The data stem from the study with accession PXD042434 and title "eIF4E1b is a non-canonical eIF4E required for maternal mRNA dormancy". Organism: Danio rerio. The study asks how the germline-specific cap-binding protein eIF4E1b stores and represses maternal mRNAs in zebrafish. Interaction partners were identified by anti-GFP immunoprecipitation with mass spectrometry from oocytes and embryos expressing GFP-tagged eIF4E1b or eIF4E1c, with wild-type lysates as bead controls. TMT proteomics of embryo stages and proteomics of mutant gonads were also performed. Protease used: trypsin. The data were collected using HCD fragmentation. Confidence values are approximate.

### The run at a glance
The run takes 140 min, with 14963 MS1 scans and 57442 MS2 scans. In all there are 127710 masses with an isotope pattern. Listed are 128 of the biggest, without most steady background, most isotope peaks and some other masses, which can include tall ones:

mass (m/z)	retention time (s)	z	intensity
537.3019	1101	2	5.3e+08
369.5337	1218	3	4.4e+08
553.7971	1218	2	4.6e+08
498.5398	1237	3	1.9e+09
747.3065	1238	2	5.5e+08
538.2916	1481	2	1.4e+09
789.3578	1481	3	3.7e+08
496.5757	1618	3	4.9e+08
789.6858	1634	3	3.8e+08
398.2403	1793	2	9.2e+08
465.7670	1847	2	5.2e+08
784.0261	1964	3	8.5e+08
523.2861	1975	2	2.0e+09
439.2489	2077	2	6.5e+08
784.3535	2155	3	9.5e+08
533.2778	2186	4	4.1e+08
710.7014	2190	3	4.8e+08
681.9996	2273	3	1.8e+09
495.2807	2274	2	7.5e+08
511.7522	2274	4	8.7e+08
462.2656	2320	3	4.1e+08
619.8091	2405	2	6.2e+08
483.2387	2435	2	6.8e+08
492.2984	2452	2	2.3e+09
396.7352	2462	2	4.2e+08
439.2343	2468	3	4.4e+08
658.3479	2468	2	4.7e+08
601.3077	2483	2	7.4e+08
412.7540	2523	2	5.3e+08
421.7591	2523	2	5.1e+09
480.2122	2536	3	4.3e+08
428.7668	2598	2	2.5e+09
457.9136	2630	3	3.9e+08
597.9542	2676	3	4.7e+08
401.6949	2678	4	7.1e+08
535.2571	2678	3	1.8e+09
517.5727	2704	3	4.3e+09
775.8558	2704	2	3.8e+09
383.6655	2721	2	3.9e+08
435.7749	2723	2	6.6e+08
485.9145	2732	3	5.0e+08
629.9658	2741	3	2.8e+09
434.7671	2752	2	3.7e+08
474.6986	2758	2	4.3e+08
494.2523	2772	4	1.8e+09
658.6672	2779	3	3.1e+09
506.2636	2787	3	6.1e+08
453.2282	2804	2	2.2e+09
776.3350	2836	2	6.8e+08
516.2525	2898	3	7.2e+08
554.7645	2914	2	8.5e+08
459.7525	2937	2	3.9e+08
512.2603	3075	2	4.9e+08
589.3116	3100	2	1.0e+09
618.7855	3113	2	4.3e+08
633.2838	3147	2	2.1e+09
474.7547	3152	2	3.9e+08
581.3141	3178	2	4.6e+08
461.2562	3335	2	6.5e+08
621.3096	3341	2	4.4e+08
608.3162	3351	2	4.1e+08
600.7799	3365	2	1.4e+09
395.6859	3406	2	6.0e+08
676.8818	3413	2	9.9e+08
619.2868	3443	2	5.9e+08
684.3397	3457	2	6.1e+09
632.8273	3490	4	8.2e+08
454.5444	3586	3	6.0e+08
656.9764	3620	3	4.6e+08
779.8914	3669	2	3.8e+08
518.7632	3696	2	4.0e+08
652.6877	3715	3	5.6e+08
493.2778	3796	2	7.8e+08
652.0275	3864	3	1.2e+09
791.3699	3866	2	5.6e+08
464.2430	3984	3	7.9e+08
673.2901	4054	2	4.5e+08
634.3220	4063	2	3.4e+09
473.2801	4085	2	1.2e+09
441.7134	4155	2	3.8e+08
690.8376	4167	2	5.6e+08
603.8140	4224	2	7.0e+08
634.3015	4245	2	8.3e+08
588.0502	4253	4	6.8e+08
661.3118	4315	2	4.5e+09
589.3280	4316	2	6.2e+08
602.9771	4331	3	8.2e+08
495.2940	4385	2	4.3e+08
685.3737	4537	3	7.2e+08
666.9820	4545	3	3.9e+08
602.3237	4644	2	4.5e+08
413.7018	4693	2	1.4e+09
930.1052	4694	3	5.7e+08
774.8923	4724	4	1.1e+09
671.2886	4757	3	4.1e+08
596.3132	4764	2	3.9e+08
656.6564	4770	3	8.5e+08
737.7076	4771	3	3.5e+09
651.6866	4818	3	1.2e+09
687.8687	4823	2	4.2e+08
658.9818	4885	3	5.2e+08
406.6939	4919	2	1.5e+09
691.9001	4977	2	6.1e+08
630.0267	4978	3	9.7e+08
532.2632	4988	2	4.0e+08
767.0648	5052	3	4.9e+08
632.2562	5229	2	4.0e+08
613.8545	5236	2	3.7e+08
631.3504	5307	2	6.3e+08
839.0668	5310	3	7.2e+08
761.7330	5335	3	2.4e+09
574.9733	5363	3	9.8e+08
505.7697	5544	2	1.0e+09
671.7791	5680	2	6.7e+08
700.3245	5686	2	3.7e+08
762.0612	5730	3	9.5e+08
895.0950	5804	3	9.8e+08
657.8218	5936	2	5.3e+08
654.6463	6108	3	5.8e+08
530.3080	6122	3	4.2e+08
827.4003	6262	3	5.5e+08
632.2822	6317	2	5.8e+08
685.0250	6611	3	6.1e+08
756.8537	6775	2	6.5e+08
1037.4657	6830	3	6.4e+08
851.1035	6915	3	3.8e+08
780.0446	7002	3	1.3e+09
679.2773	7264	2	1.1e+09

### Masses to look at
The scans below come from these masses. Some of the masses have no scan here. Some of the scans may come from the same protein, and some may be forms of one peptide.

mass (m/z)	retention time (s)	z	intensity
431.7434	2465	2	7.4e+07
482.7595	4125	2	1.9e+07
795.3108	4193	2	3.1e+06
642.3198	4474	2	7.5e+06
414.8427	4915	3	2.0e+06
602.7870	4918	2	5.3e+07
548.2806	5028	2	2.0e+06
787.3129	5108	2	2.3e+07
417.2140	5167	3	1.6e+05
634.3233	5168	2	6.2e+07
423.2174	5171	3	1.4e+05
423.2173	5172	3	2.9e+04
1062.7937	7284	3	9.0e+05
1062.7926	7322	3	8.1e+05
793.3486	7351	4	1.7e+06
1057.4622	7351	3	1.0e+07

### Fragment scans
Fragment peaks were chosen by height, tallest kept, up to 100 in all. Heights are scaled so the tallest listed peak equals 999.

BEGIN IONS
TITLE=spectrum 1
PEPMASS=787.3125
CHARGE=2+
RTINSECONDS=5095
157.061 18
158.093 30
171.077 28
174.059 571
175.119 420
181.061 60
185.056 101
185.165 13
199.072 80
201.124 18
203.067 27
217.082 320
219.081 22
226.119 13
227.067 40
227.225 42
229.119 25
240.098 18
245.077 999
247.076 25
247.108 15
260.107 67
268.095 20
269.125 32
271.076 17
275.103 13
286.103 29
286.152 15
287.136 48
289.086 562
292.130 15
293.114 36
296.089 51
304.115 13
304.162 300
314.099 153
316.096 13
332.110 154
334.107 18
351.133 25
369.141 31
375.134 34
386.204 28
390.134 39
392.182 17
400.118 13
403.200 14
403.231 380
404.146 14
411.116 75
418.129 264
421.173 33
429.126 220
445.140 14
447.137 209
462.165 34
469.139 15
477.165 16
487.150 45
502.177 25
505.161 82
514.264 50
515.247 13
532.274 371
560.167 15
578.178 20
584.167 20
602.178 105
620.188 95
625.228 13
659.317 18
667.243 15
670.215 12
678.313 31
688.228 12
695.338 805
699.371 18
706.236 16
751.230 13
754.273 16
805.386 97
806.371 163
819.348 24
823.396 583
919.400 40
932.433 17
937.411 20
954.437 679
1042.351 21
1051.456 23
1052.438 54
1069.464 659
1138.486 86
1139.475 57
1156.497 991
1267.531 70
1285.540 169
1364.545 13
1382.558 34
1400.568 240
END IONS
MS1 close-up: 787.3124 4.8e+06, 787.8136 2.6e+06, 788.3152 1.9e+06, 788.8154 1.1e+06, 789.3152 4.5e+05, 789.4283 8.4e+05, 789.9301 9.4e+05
Hits:
* (+42.01)-MDESDMQYEVER | 0.99
Protein: Embryonic polyadenylate-binding protein 2 (pabpn1l, E7EZ26)
Peak identities: 158.093 (y1-NH3), 174.059 (b1), 175.119 (y1), 185.056 (internal SD-H2O), 199.072 (internal ES-H2O), 201.124 (internal EV-CO), 203.067 (internal SD), 217.082 (internal ES), 219.081 (internal DM-CO), 227.067 (internal DE-H2O), 229.119 (internal EV), 245.077 (internal DE), 247.076 (internal DM), 260.107 (internal MQ), 271.076 (b2-H2O), 275.103 (internal YE-H2O), 286.152 (y2-H2O), 287.136 (y2-NH3), 289.086 (b2), 292.130 (internal QY), 293.114 (internal YE), 304.162 (y2), 314.099 (internal DES-H2O), 316.096 (internal SDM-H2O), 332.110 (internal DES), 334.107 (internal SDM), 375.134 (internal DMQ), 386.204 (y3-NH3), 390.134 (a3), 392.182 (internal YEV), 400.118 (b3-H2O), 403.200 (y6-H2O(2+)), 403.231 (y3), 418.129 (b3), 421.173 (internal QYE), 447.137 (internal DESD), 462.165 (internal SDMQ), 477.165 (a4), 487.150 (b4-H2O), 505.161 (b4), 514.264 (y4-H2O), 515.247 (y4-NH3), 532.274 (y4), 602.178 (b5-H2O), 620.188 (b5), 678.313 (y5-NH3), 695.338 (y5), 751.230 (b6), 805.386 (y6-H2O), 806.371 (y6-NH3), 823.396 (y6), 937.411 (y7-NH3), 954.437 (y7), 1042.351 (b8), 1051.456 (y8-H2O), 1052.438 (y8-NH3), 1069.464 (y8), 1138.486 (y9-H2O), 1139.475 (y9-NH3), 1156.497 (y9), 1267.531 (y10-H2O), 1285.540 (y10), 1382.558 (y11-H2O), 1400.568 (y11)

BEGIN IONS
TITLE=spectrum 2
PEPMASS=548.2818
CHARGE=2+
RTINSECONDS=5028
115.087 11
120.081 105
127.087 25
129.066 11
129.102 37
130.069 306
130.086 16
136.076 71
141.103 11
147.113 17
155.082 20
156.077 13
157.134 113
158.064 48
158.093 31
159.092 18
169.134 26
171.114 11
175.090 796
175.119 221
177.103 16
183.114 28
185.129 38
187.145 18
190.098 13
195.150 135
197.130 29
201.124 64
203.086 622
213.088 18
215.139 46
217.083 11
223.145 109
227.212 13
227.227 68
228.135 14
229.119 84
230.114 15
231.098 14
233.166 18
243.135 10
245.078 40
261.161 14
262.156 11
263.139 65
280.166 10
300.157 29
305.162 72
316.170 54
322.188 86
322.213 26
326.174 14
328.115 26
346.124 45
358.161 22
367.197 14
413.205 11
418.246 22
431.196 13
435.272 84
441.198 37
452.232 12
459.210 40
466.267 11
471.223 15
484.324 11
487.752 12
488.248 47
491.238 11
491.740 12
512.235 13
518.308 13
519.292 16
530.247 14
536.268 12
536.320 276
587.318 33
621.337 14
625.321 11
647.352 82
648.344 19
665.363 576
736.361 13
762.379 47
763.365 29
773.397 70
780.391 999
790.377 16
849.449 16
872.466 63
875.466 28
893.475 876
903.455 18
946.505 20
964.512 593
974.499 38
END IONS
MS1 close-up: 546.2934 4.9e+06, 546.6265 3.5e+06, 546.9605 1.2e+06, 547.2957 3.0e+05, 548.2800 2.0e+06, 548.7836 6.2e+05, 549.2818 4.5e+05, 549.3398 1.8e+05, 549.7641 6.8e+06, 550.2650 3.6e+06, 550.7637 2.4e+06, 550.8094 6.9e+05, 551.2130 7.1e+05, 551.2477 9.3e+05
Hits:
* MALDETLFR | 0.99
Protein: Embryonic polyadenylate-binding protein 2 (pabpn1l, E7EZ26)
Peak identities: 120.081 (Imm-F), 157.134 (internal AL-CO), 158.093 (y1-NH3), 175.090 (a2), 175.119 (y1), 185.129 (internal AL), 187.145 (internal TL-CO), 197.130 (internal TL-H2O), 201.124 (internal LD-CO), 203.086 (b2), 213.088 (internal ET-H2O), 215.139 (internal TL), 217.083 (internal DE-CO), 229.119 (internal LD), 231.098 (internal ET), 233.166 (internal LF-CO), 245.078 (internal DE), 261.161 (internal LF), 300.157 (internal ALD), 305.162 (y2-NH3), 316.170 (b3), 322.188 (y2), 328.115 (internal DET-H2O), 346.124 (internal DET), 358.161 (internal LDE), 418.246 (y3-NH3), 431.196 (b4), 435.272 (y3), 459.210 (internal LDET), 518.308 (y4-H2O), 519.292 (y4-NH3), 536.320 (y4), 647.352 (y5-H2O), 665.363 (y5), 762.379 (y6-H2O), 763.365 (y6-NH3), 780.391 (y6), 875.466 (y7-H2O), 893.475 (y7), 946.505 (y8-H2O), 964.512 (y8)

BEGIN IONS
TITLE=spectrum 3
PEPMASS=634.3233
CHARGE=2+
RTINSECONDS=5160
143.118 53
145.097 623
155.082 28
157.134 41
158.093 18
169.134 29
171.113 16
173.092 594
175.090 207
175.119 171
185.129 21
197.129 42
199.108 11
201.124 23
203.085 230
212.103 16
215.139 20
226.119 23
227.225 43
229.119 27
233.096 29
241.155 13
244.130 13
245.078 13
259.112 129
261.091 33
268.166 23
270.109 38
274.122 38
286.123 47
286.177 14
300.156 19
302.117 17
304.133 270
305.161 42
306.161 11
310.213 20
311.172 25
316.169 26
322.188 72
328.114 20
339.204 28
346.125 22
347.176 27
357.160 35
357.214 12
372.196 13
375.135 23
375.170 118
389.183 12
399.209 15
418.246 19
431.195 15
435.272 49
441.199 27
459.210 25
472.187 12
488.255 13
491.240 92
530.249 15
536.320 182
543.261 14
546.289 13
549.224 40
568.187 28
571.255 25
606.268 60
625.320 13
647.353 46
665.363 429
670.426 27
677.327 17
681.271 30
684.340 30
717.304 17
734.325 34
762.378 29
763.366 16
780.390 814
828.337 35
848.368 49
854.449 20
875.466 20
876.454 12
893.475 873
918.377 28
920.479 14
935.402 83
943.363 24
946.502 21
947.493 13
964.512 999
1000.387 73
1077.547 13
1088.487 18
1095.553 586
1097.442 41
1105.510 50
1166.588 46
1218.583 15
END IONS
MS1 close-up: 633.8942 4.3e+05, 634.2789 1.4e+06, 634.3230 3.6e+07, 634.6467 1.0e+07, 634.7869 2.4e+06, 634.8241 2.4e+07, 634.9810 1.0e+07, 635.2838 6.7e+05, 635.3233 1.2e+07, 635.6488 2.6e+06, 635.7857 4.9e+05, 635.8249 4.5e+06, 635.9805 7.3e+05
Compared with scan 2, the neutral mass is about 172.08 Da heavier. Recurring here: scan 2's y1, y2, y3, y4, y5, y6, y7 and y8. Moved by the same mass: scan 2's b2 to 375.170 (b4 here), b3 to 488.255 (b5 here).
Hits:
* TAMALDETLFR | 0.99
Protein: Embryonic polyadenylate-binding protein 2 (pabpn1l, E7EZ26)
Peak identities: 145.097 (a2), 155.082 (b2-H2O), 157.134 (internal AL-CO), 158.093 (y1-NH3), 173.092 (b2), 175.090 (internal AM-CO), 175.119 (y1), 185.129 (internal AL), 197.129 (internal TL-H2O), 201.124 (internal LD-CO), 203.085 (internal AM), 215.139 (internal TL), 229.119 (internal LD), 245.078 (internal DE), 274.122 (internal AMA), 286.123 (b3-H2O), 300.156 (internal ALD), 304.133 (b3), 305.161 (y2-NH3), 316.169 (internal MAL), 322.188 (y2), 328.114 (internal DET-H2O), 346.125 (internal DET), 347.176 (a4), 357.160 (b4-H2O), 375.170 (b4), 418.246 (y3-NH3), 431.195 (internal MALD), 435.272 (y3), 459.210 (internal LDET), 488.255 (b5), 536.320 (y4), 625.320 (precursor-H2O(2+)), 647.353 (y5-H2O), 665.363 (y5), 762.378 (y6-H2O), 763.366 (y6-NH3), 780.390 (y6), 875.466 (y7-H2O), 876.454 (y7-NH3), 893.475 (y7), 946.502 (y8-H2O), 947.493 (y8-NH3), 964.512 (y8), 1077.547 (y9-H2O), 1095.553 (y9), 1166.588 (y10)

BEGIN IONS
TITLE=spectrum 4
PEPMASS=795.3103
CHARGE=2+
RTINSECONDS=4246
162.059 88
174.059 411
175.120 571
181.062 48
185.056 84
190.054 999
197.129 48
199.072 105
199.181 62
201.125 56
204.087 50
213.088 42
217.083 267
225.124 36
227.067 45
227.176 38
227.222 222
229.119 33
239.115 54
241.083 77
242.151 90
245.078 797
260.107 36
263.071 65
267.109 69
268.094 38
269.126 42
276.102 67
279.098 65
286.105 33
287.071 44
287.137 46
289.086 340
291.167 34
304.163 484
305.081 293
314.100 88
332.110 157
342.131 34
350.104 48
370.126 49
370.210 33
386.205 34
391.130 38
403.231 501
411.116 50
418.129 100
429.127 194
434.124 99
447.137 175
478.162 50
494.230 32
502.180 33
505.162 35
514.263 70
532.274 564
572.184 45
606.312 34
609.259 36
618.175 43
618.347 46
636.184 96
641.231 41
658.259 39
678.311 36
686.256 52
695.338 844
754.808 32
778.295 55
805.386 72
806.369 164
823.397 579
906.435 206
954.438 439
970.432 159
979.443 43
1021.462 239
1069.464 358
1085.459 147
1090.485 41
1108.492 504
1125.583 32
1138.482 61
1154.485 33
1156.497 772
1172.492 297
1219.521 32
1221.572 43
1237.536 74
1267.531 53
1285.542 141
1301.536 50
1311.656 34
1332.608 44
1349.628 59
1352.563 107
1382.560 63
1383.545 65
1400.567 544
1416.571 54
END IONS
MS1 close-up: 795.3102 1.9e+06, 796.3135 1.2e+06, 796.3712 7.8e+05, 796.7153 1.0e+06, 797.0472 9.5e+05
Compared with scan 1, the neutral mass is about 16.00 Da heavier. The peaks in common include that scan's y4, y5, y6, y7, y8, y9, y10 and y11. Shifted by that mass: scan 1's b1 to 190.054, b2 to 305.081, b3 to 434.124, b5 to 636.184.
Hits:
* (+42.01)-M(+15.99)DESDMQYEVER | 0.99
Protein: Embryonic polyadenylate-binding protein 2 (pabpn1l, E7EZ26)
Peak identities: 162.059 (a1), 175.120 (y1), 190.054 (b1), 199.072 (internal ES-H2O), 201.125 (internal EV-CO), 217.083 (internal ES), 227.067 (internal DE-H2O), 229.119 (internal EV), 241.083 (b2-CH4SO), 245.078 (internal DE), 260.107 (internal MQ), 287.071 (b2-H2O), 287.137 (y2-NH3), 304.163 (y2), 305.081 (b2), 314.100 (internal DES-H2O), 332.110 (internal DES), 370.126 (b3-CH4SO), 386.205 (y3-NH3), 403.231 (y3), 434.124 (b3), 447.137 (internal DESD), 514.263 (y4-H2O), 532.274 (y4), 572.184 (b5-CH4SO), 618.175 (b5-H2O), 636.184 (b5), 678.311 (y5-NH3), 695.338 (y5), 805.386 (y6-H2O), 806.369 (y6-NH3), 823.397 (y6), 954.438 (y7), 1069.464 (y8), 1138.482 (y9-H2O), 1156.497 (y9), 1267.531 (y10-H2O), 1285.542 (y10), 1382.560 (y11-H2O), 1383.545 (y11-NH3), 1400.567 (y11)

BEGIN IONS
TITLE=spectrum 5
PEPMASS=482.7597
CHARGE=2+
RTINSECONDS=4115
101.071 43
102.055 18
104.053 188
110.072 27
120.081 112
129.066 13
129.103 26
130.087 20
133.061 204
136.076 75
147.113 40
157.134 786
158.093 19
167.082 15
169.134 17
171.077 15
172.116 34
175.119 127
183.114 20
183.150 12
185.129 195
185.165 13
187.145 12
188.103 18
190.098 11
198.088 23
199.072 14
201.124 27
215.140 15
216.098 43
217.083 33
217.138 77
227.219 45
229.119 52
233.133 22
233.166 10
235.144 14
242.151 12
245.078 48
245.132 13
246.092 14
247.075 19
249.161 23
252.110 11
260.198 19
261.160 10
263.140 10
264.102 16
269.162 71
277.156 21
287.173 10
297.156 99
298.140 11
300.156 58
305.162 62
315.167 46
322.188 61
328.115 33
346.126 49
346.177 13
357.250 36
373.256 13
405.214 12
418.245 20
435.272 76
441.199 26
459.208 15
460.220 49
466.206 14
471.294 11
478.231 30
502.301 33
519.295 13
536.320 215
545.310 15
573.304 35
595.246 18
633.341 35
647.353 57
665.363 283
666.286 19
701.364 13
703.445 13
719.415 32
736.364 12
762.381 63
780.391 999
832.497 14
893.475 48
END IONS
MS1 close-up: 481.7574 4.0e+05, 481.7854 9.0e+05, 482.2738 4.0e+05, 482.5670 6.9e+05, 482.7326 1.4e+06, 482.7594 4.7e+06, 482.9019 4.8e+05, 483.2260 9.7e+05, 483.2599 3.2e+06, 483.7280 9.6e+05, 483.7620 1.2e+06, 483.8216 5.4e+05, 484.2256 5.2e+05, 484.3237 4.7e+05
Compared with scan 2, this peptide measures about 131.04 Da lighter. Recurring here: scan 2's y1, y2, y3, y4, y5, y6 and y7. Shifted by that mass: that scan's b3 to 185.129 (b2 here), b4 to 300.156 (b3 here).
Hits:
* ALDETLFR | 0.99
Protein: Embryonic polyadenylate-binding protein 2 (pabpn1l, E7EZ26)
Peak identities: 102.055 (Imm-E), 120.081 (Imm-F), 157.134 (a2), 158.093 (y1-NH3), 175.119 (y1), 185.129 (b2), 187.145 (internal TL-CO), 201.124 (internal LD-CO), 215.140 (internal TL), 217.083 (internal DE-CO), 229.119 (internal LD), 233.166 (internal LF-CO), 245.078 (internal DE), 261.160 (internal LF), 300.156 (b3), 305.162 (y2-NH3), 322.188 (y2), 328.115 (internal DET-H2O), 346.126 (internal DET), 418.245 (y3-NH3), 435.272 (y3), 459.208 (internal LDET), 519.295 (y4-NH3), 536.320 (y4), 647.353 (y5-H2O), 665.363 (y5), 762.381 (y6-H2O), 780.391 (y6), 893.475 (y7)

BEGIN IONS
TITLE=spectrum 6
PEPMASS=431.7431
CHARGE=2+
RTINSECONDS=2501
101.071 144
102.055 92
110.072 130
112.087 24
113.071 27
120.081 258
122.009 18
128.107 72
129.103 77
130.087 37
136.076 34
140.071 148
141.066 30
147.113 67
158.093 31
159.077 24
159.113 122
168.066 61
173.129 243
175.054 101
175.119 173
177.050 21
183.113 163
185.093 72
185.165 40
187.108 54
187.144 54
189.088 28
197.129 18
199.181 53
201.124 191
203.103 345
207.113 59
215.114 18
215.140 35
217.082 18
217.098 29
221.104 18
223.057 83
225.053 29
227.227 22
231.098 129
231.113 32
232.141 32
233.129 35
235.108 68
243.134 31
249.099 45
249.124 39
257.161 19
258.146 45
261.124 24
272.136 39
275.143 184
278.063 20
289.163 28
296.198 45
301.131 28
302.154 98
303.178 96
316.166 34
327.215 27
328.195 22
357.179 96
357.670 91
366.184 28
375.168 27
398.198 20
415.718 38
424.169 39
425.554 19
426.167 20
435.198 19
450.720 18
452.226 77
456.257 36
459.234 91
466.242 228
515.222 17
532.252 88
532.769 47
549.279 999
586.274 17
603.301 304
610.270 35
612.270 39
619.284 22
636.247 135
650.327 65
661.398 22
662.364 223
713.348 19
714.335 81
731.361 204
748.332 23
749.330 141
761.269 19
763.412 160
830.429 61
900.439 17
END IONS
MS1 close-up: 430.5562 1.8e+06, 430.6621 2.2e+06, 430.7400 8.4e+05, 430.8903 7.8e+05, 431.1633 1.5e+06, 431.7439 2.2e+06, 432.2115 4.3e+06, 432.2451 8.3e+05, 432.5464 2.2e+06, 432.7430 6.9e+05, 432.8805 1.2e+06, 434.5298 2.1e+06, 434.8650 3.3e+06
Hits:
* VTIPYNR | 0.98
Protein: Embryonic polyadenylate-binding protein 2 (pabpn1l, E7EZ26)
Peak identities: 112.087 (Imm-R-NH3), 136.076 (Imm-Y), 158.093 (y1-NH3), 173.129 (a2), 175.119 (y1), 183.113 (b2-H2O), 201.124 (b2), 272.136 (y2-NH3), 275.143 (y4(2+)), 289.163 (y2), 296.198 (b3-H2O), 375.168 (internal PYN), 435.198 (y3-NH3), 452.226 (y3), 532.252 (y4-NH3), 549.279 (y4), 662.364 (y5), 763.412 (y6)
Probably co-isolated: TEFSVQHYAGR/3 at m/z 432.21, with 231.098 (b2), 232.141 (y2), 303.178 (y3), 466.242 (y4), 603.301 (y5), 731.361 (y6), 830.429 (y7)

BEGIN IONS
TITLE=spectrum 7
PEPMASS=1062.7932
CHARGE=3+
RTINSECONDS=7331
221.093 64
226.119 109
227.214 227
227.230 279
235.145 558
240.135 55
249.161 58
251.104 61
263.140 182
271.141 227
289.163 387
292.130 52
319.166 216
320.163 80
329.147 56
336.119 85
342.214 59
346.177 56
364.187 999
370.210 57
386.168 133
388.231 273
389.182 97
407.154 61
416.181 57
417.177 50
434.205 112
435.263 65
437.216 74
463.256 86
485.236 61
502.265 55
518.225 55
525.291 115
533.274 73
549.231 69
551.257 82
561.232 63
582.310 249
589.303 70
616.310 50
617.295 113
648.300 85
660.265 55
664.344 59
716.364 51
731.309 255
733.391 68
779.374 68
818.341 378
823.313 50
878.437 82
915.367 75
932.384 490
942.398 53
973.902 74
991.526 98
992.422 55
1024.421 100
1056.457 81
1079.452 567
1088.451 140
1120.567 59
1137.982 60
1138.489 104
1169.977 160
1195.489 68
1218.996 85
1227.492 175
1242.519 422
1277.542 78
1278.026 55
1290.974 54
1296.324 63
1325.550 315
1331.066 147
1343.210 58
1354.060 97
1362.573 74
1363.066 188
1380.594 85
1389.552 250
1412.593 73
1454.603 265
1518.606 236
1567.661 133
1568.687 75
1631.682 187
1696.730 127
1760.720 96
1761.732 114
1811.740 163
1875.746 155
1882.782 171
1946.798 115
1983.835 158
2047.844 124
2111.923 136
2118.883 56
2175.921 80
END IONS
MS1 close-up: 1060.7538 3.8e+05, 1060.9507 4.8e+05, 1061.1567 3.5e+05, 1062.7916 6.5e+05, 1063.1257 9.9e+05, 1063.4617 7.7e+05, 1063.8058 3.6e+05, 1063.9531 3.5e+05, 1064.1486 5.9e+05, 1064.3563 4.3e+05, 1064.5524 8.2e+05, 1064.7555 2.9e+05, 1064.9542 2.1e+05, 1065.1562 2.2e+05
Hits:
* SIYVGNVDYGATADELEM[+15.9949]YFNSC[+45.9877]GHVNR | 0.90
Protein: Embryonic polyadenylate-binding protein 2 (pabpn1l, E7EZ26)
Peak identities: 221.093 (internal YG), 235.145 (internal YV-CO), 263.140 (internal YV), 271.141 (internal VGN), 289.163 (y2), 292.130 (internal YGA), 320.163 (internal YVG), 329.147 (internal NVD), 336.119 (internal DYG), 346.177 (b3-H2O), 364.187 (b3), 370.210 (internal VGNV), 386.168 (internal GNVD), 388.231 (y3), 407.154 (internal DYGA), 434.205 (internal YVGN), 435.263 (a4), 463.256 (b4), 502.265 (b5-H2O), 525.291 (y4), 582.310 (y5), 616.310 (b6-H2O), 617.295 (b6-NH3), 716.364 (b7-NH3), 731.309 (y6), 733.391 (b7), 818.341 (y7), 915.367 (y8-NH3), 932.384 (y8), 973.902 (y16(2+)), 992.422 (y17-CH4SO(2+)), 1024.421 (y17(2+)), 1056.457 (y19-CH4SO(2+)), 1079.452 (y9), 1088.451 (y19(2+)), 1137.982 (y20-CH4SO(2+)), 1138.489 (y20-CH4SO(2+) M+1), 1169.977 (y20(2+)), 1195.489 (y21-CH4SO(2+)), 1218.996 (y21-NH3(2+)), 1227.492 (y21(2+)), 1242.519 (y10), 1325.550 (y23-NH3(2+)), 1354.060 (y24-NH3(2+)), 1362.573 (y24(2+)), 1363.066 (y24(2+) M+1), 1389.552 (y11), 1454.603 (y12-CH4SO), 1518.606 (y12), 1631.682 (y13), 1696.730 (y14-CH4SO), 1760.720 (y14), 1761.732 (y14 M+1), 1875.746 (y15), 1882.782 (y16-CH4SO), 1946.798 (y16), 1983.835 (y17-CH4SO), 2047.844 (y17), 2118.883 (y18)

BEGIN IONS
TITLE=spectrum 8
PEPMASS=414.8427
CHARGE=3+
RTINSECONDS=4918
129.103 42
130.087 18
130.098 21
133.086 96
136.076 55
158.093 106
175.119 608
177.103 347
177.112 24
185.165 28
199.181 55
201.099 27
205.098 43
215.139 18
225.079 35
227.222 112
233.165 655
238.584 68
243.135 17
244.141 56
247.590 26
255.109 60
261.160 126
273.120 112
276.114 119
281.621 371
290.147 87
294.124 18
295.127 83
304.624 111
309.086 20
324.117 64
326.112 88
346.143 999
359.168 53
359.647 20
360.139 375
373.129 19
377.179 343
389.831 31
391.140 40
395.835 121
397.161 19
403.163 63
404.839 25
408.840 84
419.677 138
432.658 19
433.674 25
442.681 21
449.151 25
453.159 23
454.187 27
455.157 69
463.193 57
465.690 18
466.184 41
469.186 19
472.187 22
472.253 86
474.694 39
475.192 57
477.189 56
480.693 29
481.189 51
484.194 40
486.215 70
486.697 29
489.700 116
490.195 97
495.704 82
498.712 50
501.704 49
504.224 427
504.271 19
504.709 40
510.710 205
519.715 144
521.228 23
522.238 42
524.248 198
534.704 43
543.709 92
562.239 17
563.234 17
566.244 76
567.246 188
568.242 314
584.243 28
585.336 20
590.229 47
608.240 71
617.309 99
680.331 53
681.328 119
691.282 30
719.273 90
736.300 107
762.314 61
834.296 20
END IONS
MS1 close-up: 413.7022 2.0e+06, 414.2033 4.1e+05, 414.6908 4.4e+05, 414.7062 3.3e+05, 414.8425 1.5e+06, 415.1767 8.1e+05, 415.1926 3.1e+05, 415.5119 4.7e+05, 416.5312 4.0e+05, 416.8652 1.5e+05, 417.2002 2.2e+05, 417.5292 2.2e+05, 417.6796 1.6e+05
Hits:
* GFAYIEFSDR and a calcium ion in place of two protons (+37.947 Da), position not fixed by the fragments | 0.90
Protein: Embryonic polyadenylate-binding protein 2 (pabpn1l, E7EZ26)
Peak identities: 136.076 (Imm-Y), 158.093 (y1-NH3), 175.119 (y1), 177.103 (a2), 205.098 (b2), 273.120 (y2-NH3), 290.147 (y2), 359.168 (y3-H2O), 377.179 (y3), 395.835 (y9(3+)), 408.840 (precursor-H2O(3+)), 475.192 (y7-H2O(2+)), 484.194 (y7(2+)), 510.710 (y8-H2O(2+)), 519.715 (y8(2+)), 524.248 (y4), 584.243 (y9-H2O(2+)), 691.282 (a6), 719.273 (b6)

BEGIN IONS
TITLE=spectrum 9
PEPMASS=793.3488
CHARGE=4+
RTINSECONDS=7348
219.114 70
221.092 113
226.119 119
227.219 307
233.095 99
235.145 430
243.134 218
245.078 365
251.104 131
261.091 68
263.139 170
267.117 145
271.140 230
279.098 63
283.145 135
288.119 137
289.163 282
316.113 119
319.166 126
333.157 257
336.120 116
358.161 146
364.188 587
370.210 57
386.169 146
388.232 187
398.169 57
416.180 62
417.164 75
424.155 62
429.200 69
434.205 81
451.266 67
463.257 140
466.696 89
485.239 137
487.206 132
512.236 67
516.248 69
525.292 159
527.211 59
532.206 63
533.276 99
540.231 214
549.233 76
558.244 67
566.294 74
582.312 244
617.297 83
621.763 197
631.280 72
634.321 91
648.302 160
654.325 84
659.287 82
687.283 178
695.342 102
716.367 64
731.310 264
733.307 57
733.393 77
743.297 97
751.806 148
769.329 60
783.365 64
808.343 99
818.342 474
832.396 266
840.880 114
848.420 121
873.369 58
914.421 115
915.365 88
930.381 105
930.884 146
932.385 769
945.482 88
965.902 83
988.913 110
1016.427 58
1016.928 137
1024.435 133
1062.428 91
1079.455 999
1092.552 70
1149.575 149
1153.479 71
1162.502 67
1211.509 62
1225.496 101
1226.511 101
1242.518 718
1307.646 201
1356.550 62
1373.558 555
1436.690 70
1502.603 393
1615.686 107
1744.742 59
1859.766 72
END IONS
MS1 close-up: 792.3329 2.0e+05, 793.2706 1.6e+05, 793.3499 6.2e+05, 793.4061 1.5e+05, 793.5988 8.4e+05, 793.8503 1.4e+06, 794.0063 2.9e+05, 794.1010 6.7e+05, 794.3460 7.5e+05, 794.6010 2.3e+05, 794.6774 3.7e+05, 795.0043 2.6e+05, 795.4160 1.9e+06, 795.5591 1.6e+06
Relative to scan 7, the neutral mass is about 15.99 Da lighter. The peaks in common include that scan's y3, y4, y5, y6, y7, y8, y9 and y10. Moved by the same mass: scan 7's y11 to 1373.558, y12 to 1502.603, y13 to 1615.686, y14 to 1744.742, y15 to 1859.766.
Hits:
* SIYVGNVDYGATADELEMYFNSC[+45.9877]GHVNR | 0.90
Protein: Embryonic polyadenylate-binding protein 2 (pabpn1l, E7EZ26)
Peak identities: 221.092 (internal YG), 233.095 (internal EM-CO), 235.145 (internal YV-CO), 243.134 (internal EL), 245.078 (internal DE), 251.104 (internal DY-CO), 261.091 (internal EM), 263.139 (internal YV), 271.140 (internal VGN), 279.098 (internal DY), 283.145 (y5-NH3(2+)), 288.119 (internal TAD), 289.163 (y2), 316.113 (internal ADE), 336.120 (internal DYG), 358.161 (internal DEL), 364.188 (b3), 370.210 (internal VGNV), 386.169 (internal GNVD), 388.232 (y3), 417.164 (internal TADE), 424.155 (internal EMY), 429.200 (internal ADEL), 434.205 (internal YVGN), 463.257 (b4), 466.696 (y8(2+)), 487.206 (internal DELE), 525.292 (y4), 540.231 (y9(2+)), 582.312 (y5), 617.297 (b6-NH3), 621.763 (y10(2+)), 634.321 (b6), 687.283 (y11(2+)), 716.367 (b7-NH3), 731.310 (y6), 733.393 (b7), 743.297 (y12-NH3(2+)), 751.806 (y12(2+)), 808.343 (y13(2+)), 818.342 (y7), 848.420 (b8), 915.365 (y8-NH3), 930.381 (y15(2+)), 930.884 (y15(2+) M+1), 932.385 (y8), 965.902 (y16(2+)), 1016.427 (y17(2+)), 1016.928 (y17(2+) M+1), 1062.428 (y9-NH3), 1079.455 (y9), 1153.479 (y20-NH3(2+)), 1225.496 (y10-NH3), 1242.518 (y10), 1373.558 (y11), 1502.603 (y12), 1615.686 (y13), 1744.742 (y14), 1859.766 (y15)

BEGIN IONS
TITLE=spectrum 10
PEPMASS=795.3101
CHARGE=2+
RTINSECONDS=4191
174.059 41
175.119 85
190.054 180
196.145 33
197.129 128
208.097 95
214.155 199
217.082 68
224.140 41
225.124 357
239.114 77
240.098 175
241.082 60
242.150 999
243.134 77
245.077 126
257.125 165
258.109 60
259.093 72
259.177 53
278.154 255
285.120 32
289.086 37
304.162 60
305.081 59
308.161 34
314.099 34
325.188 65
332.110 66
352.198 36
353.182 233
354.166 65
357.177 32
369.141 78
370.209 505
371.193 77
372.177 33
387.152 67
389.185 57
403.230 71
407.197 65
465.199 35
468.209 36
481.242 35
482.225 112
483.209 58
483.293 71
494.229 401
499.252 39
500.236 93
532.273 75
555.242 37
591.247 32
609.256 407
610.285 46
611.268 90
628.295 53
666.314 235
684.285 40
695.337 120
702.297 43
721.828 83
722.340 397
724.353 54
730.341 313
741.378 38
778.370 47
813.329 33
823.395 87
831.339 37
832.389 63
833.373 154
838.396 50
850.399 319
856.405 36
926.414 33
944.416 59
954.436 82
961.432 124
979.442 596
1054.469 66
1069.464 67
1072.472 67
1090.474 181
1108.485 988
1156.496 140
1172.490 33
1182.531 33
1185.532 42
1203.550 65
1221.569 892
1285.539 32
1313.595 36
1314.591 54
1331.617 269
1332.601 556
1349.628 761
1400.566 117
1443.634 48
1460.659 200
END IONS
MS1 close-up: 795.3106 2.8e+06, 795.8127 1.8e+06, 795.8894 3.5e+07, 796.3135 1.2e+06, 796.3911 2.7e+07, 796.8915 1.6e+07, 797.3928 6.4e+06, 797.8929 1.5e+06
Same precursor as scan 4. The peaks in common include that scan's y4, y5, y6, y7, y8, y9, y10 and y11.
Hits:
* (+42.01)-M(+15.99)DESDMQYEVER | 0.90
Protein: Embryonic polyadenylate-binding protein 2 (pabpn1l, E7EZ26)
Peak identities: 175.119 (y1), 190.054 (b1), 241.082 (b2-CH4SO), 304.162 (y2), 305.081 (b2), 403.230 (y3), 532.273 (y4), 695.337 (y5), 823.395 (y6), 954.436 (y7), 1069.464 (y8), 1156.496 (y9), 1285.539 (y10), 1400.566 (y11)
Probably co-isolated: IQQLEEQLDSEMK/2 at m/z 795.89, with 242.150 (b2), 278.154 (y2), 370.209 (b3), 407.197 (y3), 483.293 (b4), 494.229 (y4), 609.256 (y5), 722.340 (y6), 741.378 (b6), 850.399 (y7), 979.442 (y8), 1108.485 (y9), 1221.569 (y10), 1349.628 (y11)

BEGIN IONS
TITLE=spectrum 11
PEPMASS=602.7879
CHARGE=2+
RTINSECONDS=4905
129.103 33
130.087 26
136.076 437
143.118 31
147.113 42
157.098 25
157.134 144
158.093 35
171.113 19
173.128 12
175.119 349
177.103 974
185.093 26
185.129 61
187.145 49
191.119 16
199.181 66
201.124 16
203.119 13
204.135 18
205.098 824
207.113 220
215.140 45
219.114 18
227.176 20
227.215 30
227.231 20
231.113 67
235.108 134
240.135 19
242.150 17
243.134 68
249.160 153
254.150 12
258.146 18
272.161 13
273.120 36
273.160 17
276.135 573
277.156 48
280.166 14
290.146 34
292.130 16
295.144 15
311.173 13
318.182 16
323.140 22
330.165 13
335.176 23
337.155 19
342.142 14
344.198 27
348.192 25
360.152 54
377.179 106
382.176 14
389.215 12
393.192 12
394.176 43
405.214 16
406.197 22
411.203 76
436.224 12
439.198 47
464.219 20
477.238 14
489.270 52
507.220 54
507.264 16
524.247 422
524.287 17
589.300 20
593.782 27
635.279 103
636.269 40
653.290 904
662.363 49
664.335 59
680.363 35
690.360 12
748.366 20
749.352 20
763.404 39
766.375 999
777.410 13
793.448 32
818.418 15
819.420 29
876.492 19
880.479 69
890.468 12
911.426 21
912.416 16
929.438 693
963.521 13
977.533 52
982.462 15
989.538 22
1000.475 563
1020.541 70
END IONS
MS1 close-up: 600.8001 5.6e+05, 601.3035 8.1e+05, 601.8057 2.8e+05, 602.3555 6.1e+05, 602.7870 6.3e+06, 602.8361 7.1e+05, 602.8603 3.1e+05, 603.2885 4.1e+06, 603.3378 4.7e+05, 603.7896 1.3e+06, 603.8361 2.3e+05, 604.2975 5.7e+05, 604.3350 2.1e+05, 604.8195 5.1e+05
Compared with scan 8, the neutral mass is about 37.95 Da lighter. The peaks in common include scan 8's b2, y1, y2, y3 and y4.
Hits:
* GFAYIEFSDR | 0.99
Protein: Embryonic polyadenylate-binding protein 2 (pabpn1l, E7EZ26)
Peak identities: 136.076 (Imm-Y), 158.093 (y1-NH3), 175.119 (y1), 177.103 (a2), 191.119 (internal FA-CO), 205.098 (b2), 207.113 (internal AY-CO), 215.140 (internal IE-CO), 219.114 (internal FA), 235.108 (internal AY), 243.134 (internal IE), 249.160 (internal YI-CO), 273.120 (y2-NH3), 276.135 (b3), 277.156 (internal YI), 290.146 (y2), 348.192 (internal AYI), 360.152 (y3-NH3), 377.179 (y3), 382.176 (internal FAY), 406.197 (internal YIE), 411.203 (a4), 439.198 (b4), 477.238 (internal AYIE), 507.220 (y4-NH3), 524.247 (y4), 593.782 (precursor-H2O(2+)), 635.279 (y5-H2O), 636.269 (y5-NH3), 653.290 (y5), 748.366 (y6-H2O), 749.352 (y6-NH3), 766.375 (y6), 911.426 (y7-H2O), 912.416 (y7-NH3), 929.438 (y7), 982.462 (y8-H2O), 1000.475 (y8)

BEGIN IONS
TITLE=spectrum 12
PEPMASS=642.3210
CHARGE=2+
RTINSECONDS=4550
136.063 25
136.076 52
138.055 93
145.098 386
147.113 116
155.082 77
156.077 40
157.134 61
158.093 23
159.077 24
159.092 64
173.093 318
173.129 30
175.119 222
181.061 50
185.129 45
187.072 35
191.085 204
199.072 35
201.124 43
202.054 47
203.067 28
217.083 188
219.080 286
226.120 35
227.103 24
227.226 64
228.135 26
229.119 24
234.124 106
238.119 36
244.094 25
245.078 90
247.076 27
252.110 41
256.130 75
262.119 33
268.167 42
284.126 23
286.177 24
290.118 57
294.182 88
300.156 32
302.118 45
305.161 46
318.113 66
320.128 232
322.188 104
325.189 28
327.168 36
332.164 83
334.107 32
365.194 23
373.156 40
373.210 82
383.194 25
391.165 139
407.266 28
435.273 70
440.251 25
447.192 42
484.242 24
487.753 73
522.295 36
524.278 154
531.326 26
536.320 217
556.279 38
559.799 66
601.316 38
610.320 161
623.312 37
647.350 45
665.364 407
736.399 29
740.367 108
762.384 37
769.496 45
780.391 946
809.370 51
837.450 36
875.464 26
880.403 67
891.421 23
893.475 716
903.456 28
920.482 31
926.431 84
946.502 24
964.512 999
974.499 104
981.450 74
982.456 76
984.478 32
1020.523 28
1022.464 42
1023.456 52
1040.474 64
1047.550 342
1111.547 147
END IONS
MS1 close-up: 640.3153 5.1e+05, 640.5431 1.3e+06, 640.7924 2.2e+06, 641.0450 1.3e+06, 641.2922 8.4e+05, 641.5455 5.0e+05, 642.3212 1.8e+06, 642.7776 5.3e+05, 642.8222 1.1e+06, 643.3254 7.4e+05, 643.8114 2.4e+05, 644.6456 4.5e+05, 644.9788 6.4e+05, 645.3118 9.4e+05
Relative to scan 3, the neutral mass is about 16.00 Da heavier. Recurring here: scan 3's y1, y2, y3, y4, y5, y6, y7 and y8. Moved by the same mass: that scan's b3 to 320.128, b4 to 391.165, y9 to 1111.547.
Hits:
* TAM(+15.99)ALDETLFR | 0.99
Protein: Embryonic polyadenylate-binding protein 2 (pabpn1l, E7EZ26)
Peak identities: 145.098 (a2), 155.082 (b2-H2O), 157.134 (internal AL-CO), 158.093 (y1-NH3), 173.093 (b2), 175.119 (y1), 185.129 (internal AL), 191.085 (internal AM(+15.99)-CO), 201.124 (internal LD-CO), 217.083 (internal DE-CO), 219.080 (internal AM(+15.99)), 229.119 (internal LD), 245.078 (internal DE), 256.130 (b3-CH4SO), 290.118 (internal AM(+15.99)A), 300.156 (internal ALD), 302.118 (b3-H2O), 305.161 (y2-NH3), 320.128 (b3), 322.188 (y2), 327.168 (b4-CH4SO), 332.164 (internal M(+15.99)AL), 373.156 (b4-H2O), 391.165 (b4), 435.273 (y3), 440.251 (b5-CH4SO), 447.192 (internal M(+15.99)ALD), 524.278 (y9-CH4SO(2+)), 536.320 (y4), 556.279 (y9(2+)), 610.320 (precursor-CH4SO(2+)), 647.350 (y5-H2O), 665.364 (y5), 762.384 (y6-H2O), 780.391 (y6), 875.464 (y7-H2O), 893.475 (y7), 946.502 (y8-H2O), 964.512 (y8), 1047.550 (y9-CH4SO), 1111.547 (y9)

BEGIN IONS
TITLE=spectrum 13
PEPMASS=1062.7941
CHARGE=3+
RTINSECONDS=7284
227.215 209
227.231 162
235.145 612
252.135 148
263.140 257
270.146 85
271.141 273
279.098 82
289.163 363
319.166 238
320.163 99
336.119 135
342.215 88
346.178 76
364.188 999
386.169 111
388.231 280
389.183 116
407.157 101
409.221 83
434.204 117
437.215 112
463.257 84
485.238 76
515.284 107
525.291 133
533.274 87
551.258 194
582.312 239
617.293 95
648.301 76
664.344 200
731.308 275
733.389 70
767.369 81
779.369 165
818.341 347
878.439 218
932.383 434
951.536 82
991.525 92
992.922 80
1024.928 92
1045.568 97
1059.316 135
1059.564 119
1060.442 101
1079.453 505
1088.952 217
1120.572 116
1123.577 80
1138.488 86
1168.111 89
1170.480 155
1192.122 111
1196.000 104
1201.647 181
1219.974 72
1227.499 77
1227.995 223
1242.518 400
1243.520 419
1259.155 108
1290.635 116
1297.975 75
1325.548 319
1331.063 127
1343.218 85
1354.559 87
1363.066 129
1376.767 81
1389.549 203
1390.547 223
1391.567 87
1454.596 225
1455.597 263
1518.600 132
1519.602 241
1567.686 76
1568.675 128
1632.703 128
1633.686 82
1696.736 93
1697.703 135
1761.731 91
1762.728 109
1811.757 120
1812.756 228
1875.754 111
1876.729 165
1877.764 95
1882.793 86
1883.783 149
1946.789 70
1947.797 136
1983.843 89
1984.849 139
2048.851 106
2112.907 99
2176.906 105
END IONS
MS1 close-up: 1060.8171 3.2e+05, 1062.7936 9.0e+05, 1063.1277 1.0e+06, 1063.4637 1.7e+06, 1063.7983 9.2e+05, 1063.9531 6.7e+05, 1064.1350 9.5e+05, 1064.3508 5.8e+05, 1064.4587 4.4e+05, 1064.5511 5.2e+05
Same precursor as scan 7. The peaks in common include that scan's y8, y9, y10, y11, y12, y15, y16 and y21(2+).
Hits:
* SIYVGNVDYGATADELEM[+15.9949]YFNSC[+45.9877]GHVNR | 0.90
Protein: Embryonic polyadenylate-binding protein 2 (pabpn1l, E7EZ26)
Peak identities: 271.141 (internal VGN), 289.163 (y2), 320.163 (internal YVG), 336.119 (internal DYG), 346.178 (b3-H2O), 364.188 (b3), 386.169 (internal GNVD), 388.231 (y3), 407.157 (internal DYGA), 434.204 (internal YVGN), 463.257 (b4), 525.291 (y4), 582.312 (y5), 617.293 (b6-NH3), 731.308 (y6), 733.389 (b7), 818.341 (y7), 932.383 (y8), 1079.453 (y9), 1227.499 (y21(2+)), 1242.518 (y10), 1243.520 (y10 M+1), 1325.548 (y23-NH3(2+)), 1389.549 (y11), 1390.547 (y11 M+1), 1391.567 (b25-NH3(2+)), 1454.596 (y12-CH4SO), 1455.597 (y12-CH4SO M+1), 1518.600 (y12), 1519.602 (y12 M+1), 1567.686 (y13-CH4SO), 1696.736 (y14-CH4SO), 1811.757 (y15-CH4SO), 1812.756 (y15-CH4SO M+1), 1875.754 (y15), 1882.793 (y16-CH4SO), 1883.783 (y16-CH4SO M+1), 1946.789 (y16), 1947.797 (y16 M+1), 1983.843 (y17-CH4SO), 1984.849 (y17-CH4SO M+1)

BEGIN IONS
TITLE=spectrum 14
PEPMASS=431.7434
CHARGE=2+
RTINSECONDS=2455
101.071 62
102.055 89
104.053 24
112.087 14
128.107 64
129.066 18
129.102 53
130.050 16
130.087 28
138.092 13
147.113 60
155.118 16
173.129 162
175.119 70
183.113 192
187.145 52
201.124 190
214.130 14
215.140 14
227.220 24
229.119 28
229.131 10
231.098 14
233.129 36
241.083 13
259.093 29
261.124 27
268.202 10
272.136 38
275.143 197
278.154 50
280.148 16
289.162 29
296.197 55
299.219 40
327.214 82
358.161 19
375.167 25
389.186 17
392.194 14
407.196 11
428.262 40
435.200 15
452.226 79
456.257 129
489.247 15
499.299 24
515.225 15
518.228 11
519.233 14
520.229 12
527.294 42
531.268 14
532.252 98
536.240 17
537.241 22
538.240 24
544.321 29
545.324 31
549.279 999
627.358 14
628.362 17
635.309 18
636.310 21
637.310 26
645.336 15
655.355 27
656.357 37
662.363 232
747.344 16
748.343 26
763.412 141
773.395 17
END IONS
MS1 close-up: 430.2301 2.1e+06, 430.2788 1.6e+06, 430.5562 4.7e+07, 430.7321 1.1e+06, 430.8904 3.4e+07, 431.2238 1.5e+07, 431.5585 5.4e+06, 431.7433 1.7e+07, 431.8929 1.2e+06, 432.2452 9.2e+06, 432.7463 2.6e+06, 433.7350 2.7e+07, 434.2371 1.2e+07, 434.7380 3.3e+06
Same precursor as scan 6. Shared peaks include scan 6's b2, y1, y2, y3, y4, y4(2+), y5 and y6.
Hits:
* VTIPYNR | 0.98
Protein: Embryonic polyadenylate-binding protein 2 (pabpn1l, E7EZ26)
Peak identities: 112.087 (Imm-R-NH3), 173.129 (a2), 175.119 (y1), 183.113 (b2-H2O), 187.145 (internal TI-CO), 201.124 (b2), 215.140 (internal TI), 233.129 (internal PY-CO), 261.124 (internal PY), 272.136 (y2-NH3), 275.143 (y4(2+)), 289.162 (y2), 296.197 (b3-H2O), 375.167 (internal PYN), 435.200 (y3-NH3), 452.226 (y3), 531.268 (y4-H2O), 532.252 (y4-NH3), 549.279 (y4), 645.336 (y5-NH3), 662.363 (y5), 763.412 (y6)
Probably co-isolated: RGLEAQVEEMK/3 at m/z 430.56, with 147.113 (y1), 214.130 (b2), 278.154 (y2), 327.214 (b3), 407.196 (y3), 456.257 (b4), 527.294 (b5), 536.240 (y4), 635.309 (y5), 655.355 (b6)

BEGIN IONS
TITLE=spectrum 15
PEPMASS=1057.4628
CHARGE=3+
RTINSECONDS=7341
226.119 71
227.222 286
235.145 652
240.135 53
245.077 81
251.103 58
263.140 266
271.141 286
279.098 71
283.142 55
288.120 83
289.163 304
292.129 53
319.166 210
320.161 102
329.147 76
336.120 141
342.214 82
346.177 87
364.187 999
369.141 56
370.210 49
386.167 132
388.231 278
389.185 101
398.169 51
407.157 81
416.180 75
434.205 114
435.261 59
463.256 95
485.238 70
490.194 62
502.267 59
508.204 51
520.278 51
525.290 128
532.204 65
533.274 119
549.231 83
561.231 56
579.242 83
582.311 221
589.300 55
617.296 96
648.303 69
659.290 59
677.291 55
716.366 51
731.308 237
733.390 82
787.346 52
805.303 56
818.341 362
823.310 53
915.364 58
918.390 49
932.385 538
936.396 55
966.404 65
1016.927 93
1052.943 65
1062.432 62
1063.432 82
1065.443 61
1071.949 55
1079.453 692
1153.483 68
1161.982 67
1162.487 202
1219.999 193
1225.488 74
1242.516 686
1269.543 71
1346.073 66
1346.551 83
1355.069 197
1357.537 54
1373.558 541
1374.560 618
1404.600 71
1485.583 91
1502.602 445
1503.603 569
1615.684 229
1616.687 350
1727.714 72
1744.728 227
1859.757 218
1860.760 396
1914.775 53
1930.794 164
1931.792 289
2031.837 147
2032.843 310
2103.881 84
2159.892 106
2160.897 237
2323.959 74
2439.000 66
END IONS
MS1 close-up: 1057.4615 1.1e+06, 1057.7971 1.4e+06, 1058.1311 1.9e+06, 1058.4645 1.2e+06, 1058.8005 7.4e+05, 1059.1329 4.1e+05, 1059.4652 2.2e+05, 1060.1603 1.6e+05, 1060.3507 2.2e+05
Same neutral mass as scan 9, in a different charge state and at about the same time. Recurring here: scan 9's y8, y9, y10, y11, y12, y13, y14 and y15.
Hits:
* SIYVGNVDYGATADELEMYFNSC[+45.9877]GHVNR | 0.90
Protein: Embryonic polyadenylate-binding protein 2 (pabpn1l, E7EZ26)
Peak identities: 235.145 (internal YV-CO), 245.077 (internal DE), 251.103 (internal DY-CO), 263.140 (internal YV), 271.141 (internal VGN), 279.098 (internal DY), 288.120 (internal TAD), 289.163 (y2), 292.129 (internal YGA), 320.161 (internal YVG), 329.147 (internal NVD), 336.120 (internal DYG), 346.177 (b3-H2O), 364.187 (b3), 370.210 (internal VGNV), 386.167 (internal GNVD), 388.231 (y3), 407.157 (internal DYGA), 434.205 (internal YVGN), 435.261 (a4), 463.256 (b4), 502.267 (b5-H2O), 520.278 (b5), 525.290 (y4), 582.311 (y5), 617.296 (b6-NH3), 716.366 (b7-NH3), 731.308 (y6), 733.390 (b7), 818.341 (y7), 915.364 (y8-NH3), 932.385 (y8), 936.396 (y25(3+)), 1062.432 (y9-NH3), 1063.432 (y9-NH3 M+1), 1071.949 (y19-NH3(2+)), 1079.453 (y9), 1161.982 (y20(2+)), 1225.488 (y10-NH3), 1242.516 (y10), 1373.558 (y11), 1374.560 (y11 M+1), 1485.583 (y12-NH3), 1502.602 (y12), 1503.603 (y12 M+1), 1615.684 (y13), 1616.687 (y13 M+1), 1727.714 (y14-NH3), 1744.728 (y14), 1859.757 (y15), 1860.760 (y15 M+1), 1930.794 (y16), 1931.792 (y16 M+1), 2031.837 (y17), 2032.843 (y17 M+1), 2159.892 (y19), 2160.897 (y19 M+1)

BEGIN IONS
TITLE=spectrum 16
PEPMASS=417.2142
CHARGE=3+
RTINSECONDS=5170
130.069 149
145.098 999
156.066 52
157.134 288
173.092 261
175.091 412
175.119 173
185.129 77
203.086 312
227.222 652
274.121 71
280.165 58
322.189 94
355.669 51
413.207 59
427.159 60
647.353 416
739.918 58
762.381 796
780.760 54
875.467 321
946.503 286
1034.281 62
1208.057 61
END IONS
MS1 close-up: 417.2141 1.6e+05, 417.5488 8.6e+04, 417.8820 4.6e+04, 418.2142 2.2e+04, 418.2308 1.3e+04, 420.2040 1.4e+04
Against scan 3, this peptide measures about 18.01 Da lighter. Shared peaks include that scan's b2, y1 and y2. Shifted by that mass: that scan's y5 to 647.353, y6 to 762.381, y7 to 875.467, y8 to 946.503.
Hits:
* TAMALDET(-18.01)LFR | 0.55
* TAMALDE(-18.01)TLFR | 0.25
* other | 0.20
The site of the modification is ambiguous.
Protein: Embryonic polyadenylate-binding protein 2 (pabpn1l, E7EZ26)
Peak identities (first sequence): 145.098 (a2), 157.134 (internal AL-CO), 173.092 (b2), 175.091 (internal AM-CO), 175.119 (y1), 185.129 (internal AL), 203.086 (internal AM), 274.121 (internal AMA), 322.189 (y2), 647.353 (y5), 762.381 (y6), 875.467 (y7), 946.503 (y8)

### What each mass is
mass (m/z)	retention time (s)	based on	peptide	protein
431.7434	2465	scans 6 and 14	VTIPYNR	pabpn1l
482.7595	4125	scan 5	ALDETLFR	pabpn1l
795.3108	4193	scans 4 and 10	(+42.01)-M(+15.99)DESDMQYEVER	pabpn1l
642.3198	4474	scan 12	TAM(+15.99)ALDETLFR	pabpn1l
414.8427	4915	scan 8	GFAYIEFSDR plus a calcium ion in place of two protons (+37.947 Da), site not determined	pabpn1l
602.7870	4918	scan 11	GFAYIEFSDR	pabpn1l
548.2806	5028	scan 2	MALDETLFR	pabpn1l
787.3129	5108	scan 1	(+42.01)-MDESDMQYEVER	pabpn1l
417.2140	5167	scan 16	TAMALDET(-18.01)LFR (site uncertain)	pabpn1l
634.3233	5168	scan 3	TAMALDETLFR	pabpn1l
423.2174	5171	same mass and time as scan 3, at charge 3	TAMALDETLFR	pabpn1l
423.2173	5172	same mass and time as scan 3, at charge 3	TAMALDETLFR	pabpn1l
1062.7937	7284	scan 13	SIYVGNVDYGATADELEM[+15.9949]YFNSC[+45.9877]GHVNR	pabpn1l
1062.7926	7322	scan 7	SIYVGNVDYGATADELEM[+15.9949]YFNSC[+45.9877]GHVNR	pabpn1l
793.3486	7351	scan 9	SIYVGNVDYGATADELEMYFNSC[+45.9877]GHVNR	pabpn1l
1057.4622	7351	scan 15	SIYVGNVDYGATADELEMYFNSC[+45.9877]GHVNR	pabpn1l

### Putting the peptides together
- Scans 1, 2, 3, 4, 5, 6, 7, 8, 9, 10, 11, 12, 13, 14, 15 and 16: 7 peptides of Embryonic polyadenylate-binding protein 2 (pabpn1l, E7EZ26). These scans cover residues 1-12, 38-72, 79-88 and 93-103 of its 163 residues.